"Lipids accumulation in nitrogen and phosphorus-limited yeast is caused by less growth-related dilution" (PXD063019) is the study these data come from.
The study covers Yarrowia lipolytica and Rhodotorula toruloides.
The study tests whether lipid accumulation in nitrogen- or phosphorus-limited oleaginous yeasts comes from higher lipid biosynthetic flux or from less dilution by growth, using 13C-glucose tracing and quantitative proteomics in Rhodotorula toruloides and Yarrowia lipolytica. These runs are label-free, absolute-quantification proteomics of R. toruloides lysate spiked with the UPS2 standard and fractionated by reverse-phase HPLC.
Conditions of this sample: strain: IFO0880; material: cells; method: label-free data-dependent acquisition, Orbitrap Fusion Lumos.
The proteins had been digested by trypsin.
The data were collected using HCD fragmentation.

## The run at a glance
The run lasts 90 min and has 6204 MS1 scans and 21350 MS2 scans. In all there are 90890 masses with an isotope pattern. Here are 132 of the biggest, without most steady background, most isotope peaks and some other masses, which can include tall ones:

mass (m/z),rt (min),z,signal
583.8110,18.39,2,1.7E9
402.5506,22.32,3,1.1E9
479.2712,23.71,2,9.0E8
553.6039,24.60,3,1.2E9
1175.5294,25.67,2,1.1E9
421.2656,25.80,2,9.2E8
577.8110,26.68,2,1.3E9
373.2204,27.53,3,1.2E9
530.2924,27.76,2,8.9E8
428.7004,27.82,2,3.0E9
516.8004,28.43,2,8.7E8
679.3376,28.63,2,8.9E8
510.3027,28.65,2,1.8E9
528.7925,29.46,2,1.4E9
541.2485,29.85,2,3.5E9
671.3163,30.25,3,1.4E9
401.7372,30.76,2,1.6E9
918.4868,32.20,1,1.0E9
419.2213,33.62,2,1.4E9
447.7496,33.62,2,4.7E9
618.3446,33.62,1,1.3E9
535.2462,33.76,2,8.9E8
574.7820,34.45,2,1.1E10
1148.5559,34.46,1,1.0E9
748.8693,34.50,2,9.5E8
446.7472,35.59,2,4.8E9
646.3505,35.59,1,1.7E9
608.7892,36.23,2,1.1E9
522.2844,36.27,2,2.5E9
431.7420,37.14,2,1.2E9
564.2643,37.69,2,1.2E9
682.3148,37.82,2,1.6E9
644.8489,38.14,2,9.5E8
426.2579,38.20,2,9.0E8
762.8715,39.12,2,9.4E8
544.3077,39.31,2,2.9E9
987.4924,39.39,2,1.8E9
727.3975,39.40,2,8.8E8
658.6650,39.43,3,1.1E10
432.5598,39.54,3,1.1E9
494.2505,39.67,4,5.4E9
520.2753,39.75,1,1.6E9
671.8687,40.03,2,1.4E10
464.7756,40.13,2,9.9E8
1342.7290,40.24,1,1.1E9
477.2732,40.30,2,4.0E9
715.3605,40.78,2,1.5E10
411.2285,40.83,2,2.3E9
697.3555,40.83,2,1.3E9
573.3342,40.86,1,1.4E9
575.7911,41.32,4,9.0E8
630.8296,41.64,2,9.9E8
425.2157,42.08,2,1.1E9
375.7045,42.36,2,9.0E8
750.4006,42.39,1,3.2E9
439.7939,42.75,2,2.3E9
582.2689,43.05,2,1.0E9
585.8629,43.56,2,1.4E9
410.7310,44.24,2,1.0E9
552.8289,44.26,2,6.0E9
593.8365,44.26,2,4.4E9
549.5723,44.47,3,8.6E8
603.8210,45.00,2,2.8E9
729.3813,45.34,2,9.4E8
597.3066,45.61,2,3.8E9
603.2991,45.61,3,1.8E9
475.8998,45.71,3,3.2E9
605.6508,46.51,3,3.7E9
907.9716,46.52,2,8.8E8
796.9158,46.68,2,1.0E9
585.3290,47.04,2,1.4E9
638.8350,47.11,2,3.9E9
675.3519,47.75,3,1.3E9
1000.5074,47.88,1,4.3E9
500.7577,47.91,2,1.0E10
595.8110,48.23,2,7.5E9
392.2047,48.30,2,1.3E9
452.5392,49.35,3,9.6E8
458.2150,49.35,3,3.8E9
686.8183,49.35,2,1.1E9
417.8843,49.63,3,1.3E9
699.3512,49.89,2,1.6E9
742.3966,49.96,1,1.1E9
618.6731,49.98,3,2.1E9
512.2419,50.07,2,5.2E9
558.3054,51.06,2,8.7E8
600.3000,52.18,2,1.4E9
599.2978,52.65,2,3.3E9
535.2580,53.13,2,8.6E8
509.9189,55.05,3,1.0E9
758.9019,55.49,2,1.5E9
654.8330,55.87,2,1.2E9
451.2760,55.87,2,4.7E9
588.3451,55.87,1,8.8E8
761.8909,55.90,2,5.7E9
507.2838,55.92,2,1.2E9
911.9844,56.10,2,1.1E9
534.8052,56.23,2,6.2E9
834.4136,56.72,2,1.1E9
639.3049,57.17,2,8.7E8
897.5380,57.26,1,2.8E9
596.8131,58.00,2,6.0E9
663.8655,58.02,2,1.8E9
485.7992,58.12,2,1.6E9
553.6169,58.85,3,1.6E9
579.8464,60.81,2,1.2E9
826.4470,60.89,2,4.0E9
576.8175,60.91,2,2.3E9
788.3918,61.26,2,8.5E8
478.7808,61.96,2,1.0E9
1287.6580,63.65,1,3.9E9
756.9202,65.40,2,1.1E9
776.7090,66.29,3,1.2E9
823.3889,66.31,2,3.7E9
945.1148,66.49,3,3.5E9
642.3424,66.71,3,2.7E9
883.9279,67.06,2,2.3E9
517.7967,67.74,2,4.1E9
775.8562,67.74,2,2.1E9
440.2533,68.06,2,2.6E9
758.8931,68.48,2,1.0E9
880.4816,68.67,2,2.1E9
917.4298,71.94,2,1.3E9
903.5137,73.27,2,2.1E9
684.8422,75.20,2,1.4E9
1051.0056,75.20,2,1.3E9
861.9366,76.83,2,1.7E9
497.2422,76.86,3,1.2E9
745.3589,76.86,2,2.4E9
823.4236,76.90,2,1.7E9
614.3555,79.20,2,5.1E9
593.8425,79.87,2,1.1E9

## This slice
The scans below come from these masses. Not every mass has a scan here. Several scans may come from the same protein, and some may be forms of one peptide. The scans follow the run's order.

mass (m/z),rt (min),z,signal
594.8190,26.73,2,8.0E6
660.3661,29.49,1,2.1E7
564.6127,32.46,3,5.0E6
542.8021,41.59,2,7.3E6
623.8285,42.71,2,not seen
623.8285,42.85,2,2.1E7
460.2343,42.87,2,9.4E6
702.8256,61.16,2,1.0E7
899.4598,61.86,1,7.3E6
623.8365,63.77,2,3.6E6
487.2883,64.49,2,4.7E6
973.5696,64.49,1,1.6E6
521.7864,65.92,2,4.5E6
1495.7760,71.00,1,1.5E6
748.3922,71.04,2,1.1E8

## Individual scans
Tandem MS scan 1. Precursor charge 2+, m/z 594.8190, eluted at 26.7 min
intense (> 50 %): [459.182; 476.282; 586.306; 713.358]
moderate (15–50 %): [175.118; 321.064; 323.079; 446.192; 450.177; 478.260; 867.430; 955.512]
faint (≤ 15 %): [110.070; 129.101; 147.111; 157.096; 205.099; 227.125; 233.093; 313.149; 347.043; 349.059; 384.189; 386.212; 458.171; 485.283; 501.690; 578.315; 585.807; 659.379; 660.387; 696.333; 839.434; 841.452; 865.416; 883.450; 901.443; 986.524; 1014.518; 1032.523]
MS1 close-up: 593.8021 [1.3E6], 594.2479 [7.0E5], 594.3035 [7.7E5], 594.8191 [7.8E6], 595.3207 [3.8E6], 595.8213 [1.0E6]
Shortlist:
#1 REQLADTSLR, probability 0.60
#2 something unlisted, probability 0.40
Explained peaks: 175.118 [y1] | 476.282 [y4] | 1032.523 [y9] | 713.358 [b6] | 901.443 [b8] | 1014.518 [b9] | 696.333 [b6-NH3] | 386.212 [a3] | 986.524 [a9] | 585.807 [prec-H2O 2+] | 586.306 [prec-NH3 2+]

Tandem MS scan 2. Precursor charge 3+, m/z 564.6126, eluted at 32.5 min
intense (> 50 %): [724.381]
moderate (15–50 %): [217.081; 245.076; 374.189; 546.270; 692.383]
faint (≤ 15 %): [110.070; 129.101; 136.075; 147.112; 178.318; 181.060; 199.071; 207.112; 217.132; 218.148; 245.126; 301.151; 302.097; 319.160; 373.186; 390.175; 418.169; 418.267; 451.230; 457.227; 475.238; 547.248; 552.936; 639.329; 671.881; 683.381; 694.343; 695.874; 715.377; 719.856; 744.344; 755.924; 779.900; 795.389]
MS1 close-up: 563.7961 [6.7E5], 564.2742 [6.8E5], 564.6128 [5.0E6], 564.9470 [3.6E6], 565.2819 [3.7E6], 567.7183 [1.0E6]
Shortlist:
#1 DEGIRPQTTM(+15.99)ESLAK, probability 0.99
Explained peaks: 147.112 [y1] | 218.148 [y2] | 418.267 [y4] | 694.343 [y6] | 795.389 [y7] | 639.329 [y11 2+] | 695.874 [y12 2+] | 724.381 [y13 2+] | 245.076 [b2] | 302.097 [b3] | 129.101 [y1-H2O] | 692.383 [y13-CH4SO 2+] | 715.377 [y13-H2O 2+] | 779.900 [y14-H2O 2+] | 217.081 [a2]

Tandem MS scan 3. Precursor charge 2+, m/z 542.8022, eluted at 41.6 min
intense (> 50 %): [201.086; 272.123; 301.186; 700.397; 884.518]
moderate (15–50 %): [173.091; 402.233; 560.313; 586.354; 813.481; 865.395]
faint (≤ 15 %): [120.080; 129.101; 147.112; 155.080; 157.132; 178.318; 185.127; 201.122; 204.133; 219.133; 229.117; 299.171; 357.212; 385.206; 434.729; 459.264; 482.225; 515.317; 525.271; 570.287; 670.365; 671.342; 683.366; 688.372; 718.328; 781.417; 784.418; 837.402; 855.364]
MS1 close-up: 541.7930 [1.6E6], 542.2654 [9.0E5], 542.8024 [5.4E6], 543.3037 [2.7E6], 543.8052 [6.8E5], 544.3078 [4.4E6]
Shortlist:
#1 AEALNALTPGK, probability 0.99
Explained peaks: 147.112 [y1] | 204.133 [y2] | 301.186 [y3] | 402.233 [y4] | 515.317 [y5] | 586.354 [y6] | 700.397 [y7] | 813.481 [y8] | 884.518 [y9] | 201.086 [b2] | 272.123 [b3] | 385.206 [b4] | 570.287 [b6] | 683.366 [b7] | 784.418 [b8] | 129.101 [y1-H2O] | 482.225 [b5-NH3] | 173.091 [a2] | 357.212 [a4] | 155.080 [internal PG] | 157.132 [internal AL-CO] | 185.127 [internal AL] | 299.171 [internal ALN]

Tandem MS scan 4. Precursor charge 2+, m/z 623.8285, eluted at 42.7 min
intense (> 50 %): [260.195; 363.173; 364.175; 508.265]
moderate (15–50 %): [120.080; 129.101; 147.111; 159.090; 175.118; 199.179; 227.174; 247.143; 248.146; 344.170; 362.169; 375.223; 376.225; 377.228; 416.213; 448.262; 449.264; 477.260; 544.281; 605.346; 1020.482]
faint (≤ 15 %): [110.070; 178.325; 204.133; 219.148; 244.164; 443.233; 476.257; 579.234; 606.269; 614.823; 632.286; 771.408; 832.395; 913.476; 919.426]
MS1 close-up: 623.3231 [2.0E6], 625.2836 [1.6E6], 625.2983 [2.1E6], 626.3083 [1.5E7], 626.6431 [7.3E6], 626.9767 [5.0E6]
Shortlist:
#1 LLTSSLSEPN(+0.98)GK, probability 0.98
Explained peaks: 147.111 [y1] | 204.133 [y2] | 416.213 [y4] | 632.286 [y6] | 832.395 [y8] | 919.426 [y9] | 1020.482 [y10] | 227.174 [b2] | 129.101 [y1-H2O] | 364.175 [y7-H2O 2+] | 199.179 [a2] | 614.823 [prec-H2O 2+]

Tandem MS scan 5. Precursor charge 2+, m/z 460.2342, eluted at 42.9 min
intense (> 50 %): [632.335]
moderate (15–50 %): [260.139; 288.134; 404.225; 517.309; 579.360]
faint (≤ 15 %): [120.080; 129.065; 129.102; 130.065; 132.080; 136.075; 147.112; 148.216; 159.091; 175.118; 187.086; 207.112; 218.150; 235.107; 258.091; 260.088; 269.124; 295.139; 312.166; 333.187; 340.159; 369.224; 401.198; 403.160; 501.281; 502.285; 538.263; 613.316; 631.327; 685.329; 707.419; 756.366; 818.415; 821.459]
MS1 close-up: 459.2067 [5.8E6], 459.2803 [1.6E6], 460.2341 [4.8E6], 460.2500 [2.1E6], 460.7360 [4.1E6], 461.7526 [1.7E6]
Shortlist:
#1 TWDLATGR, probability 0.99
Explained peaks: 175.118 [y1] | 333.187 [y3] | 404.225 [y4] | 517.309 [y5] | 632.335 [y6] | 818.415 [y7] | 288.134 [b2] | 403.160 [b3] | 401.198 [y7-NH3 2+] | 260.139 [a2] | 159.091 [imm W]

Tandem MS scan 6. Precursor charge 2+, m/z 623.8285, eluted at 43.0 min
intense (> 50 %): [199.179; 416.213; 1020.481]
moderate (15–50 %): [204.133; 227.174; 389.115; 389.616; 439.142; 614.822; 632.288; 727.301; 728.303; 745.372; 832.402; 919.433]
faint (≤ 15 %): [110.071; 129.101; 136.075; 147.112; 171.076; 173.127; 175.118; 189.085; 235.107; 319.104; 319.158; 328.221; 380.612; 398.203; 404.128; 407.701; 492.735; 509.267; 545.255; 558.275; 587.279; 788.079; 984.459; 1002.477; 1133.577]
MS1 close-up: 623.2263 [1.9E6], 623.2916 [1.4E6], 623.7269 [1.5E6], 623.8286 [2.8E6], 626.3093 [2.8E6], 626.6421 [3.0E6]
The same precursor as scan 4 and at about the same time. Shared peaks include that scan's b2, y1, y2, y4, y6, y8, y9 and y10.
Shortlist:
#1 LLTSSLSEPN(+0.98)GK, probability 0.99
Explained peaks: 147.112 [y1] | 204.133 [y2] | 319.158 [y3] | 416.213 [y4] | 545.255 [y5] | 632.288 [y6] | 745.372 [y7] | 832.402 [y8] | 919.433 [y9] | 1020.481 [y10] | 227.174 [b2] | 328.221 [b3] | 129.101 [y1-H2O] | 398.203 [y4-H2O] | 407.701 [y8-H2O 2+] | 1002.477 [y10-H2O] | 558.275 [y11-H2O 2+] | 199.179 [a2] | 614.822 [prec-H2O 2+] | 171.076 [internal TS-H2O] | 189.085 [internal TS]

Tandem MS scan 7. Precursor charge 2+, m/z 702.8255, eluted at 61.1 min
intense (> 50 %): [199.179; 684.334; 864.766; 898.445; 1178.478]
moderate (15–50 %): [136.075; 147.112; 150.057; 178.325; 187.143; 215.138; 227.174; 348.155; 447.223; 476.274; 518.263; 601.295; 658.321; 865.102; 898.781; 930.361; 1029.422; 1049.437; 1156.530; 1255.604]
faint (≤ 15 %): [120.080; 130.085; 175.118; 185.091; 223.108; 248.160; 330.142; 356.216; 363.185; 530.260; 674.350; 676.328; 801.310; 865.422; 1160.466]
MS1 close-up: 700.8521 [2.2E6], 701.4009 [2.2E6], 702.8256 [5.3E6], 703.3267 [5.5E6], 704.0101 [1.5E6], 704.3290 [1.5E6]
Shortlist:
#1 IIEFNDHTADVM, probability 0.75
#2 something unlisted, probability 0.25
Explained peaks: 150.057 [y1] | 1049.437 [y9] | 1178.478 [y10] | 227.174 [b2] | 356.216 [b3] | 1156.530 [b10] | 1255.604 [b11] | 1160.466 [y10-H2O] | 199.179 [a2] | 120.080 [imm F]

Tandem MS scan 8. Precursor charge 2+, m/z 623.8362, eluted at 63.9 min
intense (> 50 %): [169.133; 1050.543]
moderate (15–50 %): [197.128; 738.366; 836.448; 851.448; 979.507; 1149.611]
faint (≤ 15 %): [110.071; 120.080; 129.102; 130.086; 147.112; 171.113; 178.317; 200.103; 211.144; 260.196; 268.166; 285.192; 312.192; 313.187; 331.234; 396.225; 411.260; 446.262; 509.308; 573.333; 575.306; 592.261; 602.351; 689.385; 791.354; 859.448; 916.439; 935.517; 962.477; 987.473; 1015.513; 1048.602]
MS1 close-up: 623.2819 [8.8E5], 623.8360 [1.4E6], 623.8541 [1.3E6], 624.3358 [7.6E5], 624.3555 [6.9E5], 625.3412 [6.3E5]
Shortlist:
#1 AVAVPATFDDLK, probability 0.90
Explained peaks: 147.112 [y1] | 260.196 [y2] | 738.366 [y6] | 171.113 [b2] | 509.308 [b6] | 987.473 [b10] | 129.102 [y1-H2O] | 130.086 [y1-NH3] | 120.080 [imm F]
Further peaks fit a co-eluting peptide: TPLVFSPSLSAK, 2+, precursor 623.85. Ions: 312.192 [b3] | 411.260 [b4] | 602.351 [y6] | 689.385 [y7] | 836.448 [y8] | 935.517 [y9] | 1048.602 [y10]

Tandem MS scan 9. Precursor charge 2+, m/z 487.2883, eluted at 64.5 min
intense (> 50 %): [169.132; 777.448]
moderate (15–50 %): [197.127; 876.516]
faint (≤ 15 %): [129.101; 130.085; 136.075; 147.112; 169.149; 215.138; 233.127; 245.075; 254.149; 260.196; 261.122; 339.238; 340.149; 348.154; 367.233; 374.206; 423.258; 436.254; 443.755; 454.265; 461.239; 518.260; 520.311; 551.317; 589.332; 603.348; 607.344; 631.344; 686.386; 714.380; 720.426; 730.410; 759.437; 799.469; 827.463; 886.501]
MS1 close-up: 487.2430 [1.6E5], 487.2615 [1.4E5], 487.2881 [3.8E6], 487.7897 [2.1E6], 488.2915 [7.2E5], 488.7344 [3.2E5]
Shortlist:
#1 PVGISPYIK, probability 0.99
Explained peaks: 147.112 [y1] | 260.196 [y2] | 423.258 [y3] | 520.311 [y4] | 607.344 [y5] | 720.426 [y6] | 777.448 [y7] | 876.516 [y8] | 197.127 [b2] | 254.149 [b3] | 367.233 [b4] | 454.265 [b5] | 551.317 [b6] | 714.380 [b7] | 827.463 [b8] | 129.101 [y1-H2O] | 130.085 [y1-NH3] | 589.332 [y5-H2O] | 759.437 [y7-H2O] | 436.254 [b5-H2O] | 169.132 [a2] | 339.238 [a4] | 686.386 [a7] | 799.469 [a8] | 233.127 [internal PY-CO] | 261.122 [internal PY] | 348.154 [internal SPY] | 374.206 [internal PYI] | 461.239 [internal ISPY] | 136.075 [imm Y]

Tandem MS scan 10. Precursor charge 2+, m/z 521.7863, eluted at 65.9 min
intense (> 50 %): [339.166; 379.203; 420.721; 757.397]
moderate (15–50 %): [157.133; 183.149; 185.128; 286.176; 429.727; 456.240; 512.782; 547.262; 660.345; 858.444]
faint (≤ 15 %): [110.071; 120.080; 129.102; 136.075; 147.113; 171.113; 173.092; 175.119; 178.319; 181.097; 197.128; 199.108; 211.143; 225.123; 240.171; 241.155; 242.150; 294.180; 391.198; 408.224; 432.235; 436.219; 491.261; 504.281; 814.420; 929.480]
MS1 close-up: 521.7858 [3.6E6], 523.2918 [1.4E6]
Shortlist:
#1 LATPLDWAR, probability 0.99
Explained peaks: 175.119 [y1] | 432.235 [y3] | 547.262 [y4] | 660.345 [y5] | 757.397 [y6] | 379.203 [y6 2+] | 858.444 [y7] | 429.727 [y7 2+] | 929.480 [y8] | 185.128 [b2] | 286.176 [b3] | 420.721 [y7-H2O 2+] | 456.240 [y8-H2O 2+] | 157.133 [a2] | 512.782 [prec-H2O 2+] | 171.113 [internal TP-CO] | 173.092 [internal AT] | 181.097 [internal TP-H2O] | 183.149 [internal PL-CO] | 199.108 [internal TP] | 211.143 [internal PL]

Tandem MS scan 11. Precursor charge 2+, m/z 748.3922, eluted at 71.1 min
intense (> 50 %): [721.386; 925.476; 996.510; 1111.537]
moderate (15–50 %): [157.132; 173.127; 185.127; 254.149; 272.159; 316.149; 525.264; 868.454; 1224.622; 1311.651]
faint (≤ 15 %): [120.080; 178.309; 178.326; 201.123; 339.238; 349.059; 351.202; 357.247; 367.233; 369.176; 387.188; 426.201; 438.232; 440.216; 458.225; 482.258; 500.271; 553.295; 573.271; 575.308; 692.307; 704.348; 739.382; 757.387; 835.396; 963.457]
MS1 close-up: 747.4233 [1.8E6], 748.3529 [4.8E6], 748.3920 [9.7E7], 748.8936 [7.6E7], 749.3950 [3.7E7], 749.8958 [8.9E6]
Shortlist:
#1 LASLDAGFPVSSGFK, probability 0.99
Explained peaks: 351.202 [y3] | 438.232 [y4] | 525.264 [y5] | 721.386 [y7] | 868.454 [y8] | 925.476 [y9] | 996.510 [y10] | 1111.537 [y11] | 1224.622 [y12] | 1311.651 [y13] | 185.127 [b2] | 272.159 [b3] | 500.271 [b5] | 254.149 [b3-H2O] | 367.233 [b4-H2O] | 482.258 [b5-H2O] | 553.295 [b6-H2O] | 757.387 [b8-H2O] | 157.132 [a2] | 739.382 [prec-H2O 2+] | 173.127 [internal SL-CO] | 201.123 [internal SL] | 316.149 [internal SLD] | 387.188 [internal ASLD] | 120.080 [imm F]

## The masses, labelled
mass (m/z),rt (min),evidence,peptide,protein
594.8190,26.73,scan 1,REQLADTSLR (uncertain),"Heterotrimeric G-protein beta subunit (G-beta, Gpb) (A0A2T0AB34), if the peptide is right"
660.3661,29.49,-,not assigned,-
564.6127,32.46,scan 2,DEGIRPQTTM(+15.99)ESLAK,a variant or close relative of PAC1
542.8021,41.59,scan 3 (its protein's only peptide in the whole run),AEALNALTPGK,protein-tyrosine-phosphatase (A0A0K3CFA7) (rests on one peptide)
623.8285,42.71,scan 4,LLTSSLSEPN(+0.98)GK,RHTO0S07e07580g1_1 (A0A061AZK2)
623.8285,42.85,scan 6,LLTSSLSEPN(+0.98)GK,RHTO0S07e07580g1_1 (A0A061AZK2)
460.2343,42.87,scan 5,TWDLATGR,PAC1
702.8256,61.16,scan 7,IIEFNDHTADVM (uncertain),"Heterotrimeric G-protein beta subunit (G-beta, Gpb) (A0A2T0AB34), if the peptide is right"
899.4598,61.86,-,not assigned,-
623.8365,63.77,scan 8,AVAVPATFDDLK,RHTO0S07e07580g1_1 (A0A061AZK2)
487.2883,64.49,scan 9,PVGISPYIK,a variant or close relative of PAC1
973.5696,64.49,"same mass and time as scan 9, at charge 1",PVGISPYIK,a variant or close relative of PAC1
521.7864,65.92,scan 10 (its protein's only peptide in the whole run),LATPLDWAR,BY PROTMAP: gi|647403113|emb|CDR49271.1| RHTO0S25e00144g1_1 [Rhodosporidium toruloides] (A0A0K3CL89) (rests on one peptide)
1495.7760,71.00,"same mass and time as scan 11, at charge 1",LASLDAGFPVSSGFK,PAC1
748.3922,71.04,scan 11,LASLDAGFPVSSGFK,PAC1

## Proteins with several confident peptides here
- Scans 2, 5, 9 and 11: 4 peptides of Nuclear distribution protein PAC1 (PAC1, A0A511KGR0) or of its close relatives.
- Scans 4, 6 and 8: 2 peptides of RHTO0S07e07580g1_1 (RHTO0S_07e07580g, A0A061AZK2). These scans cover residues 136-147 and 767-778 of its 1137 residues.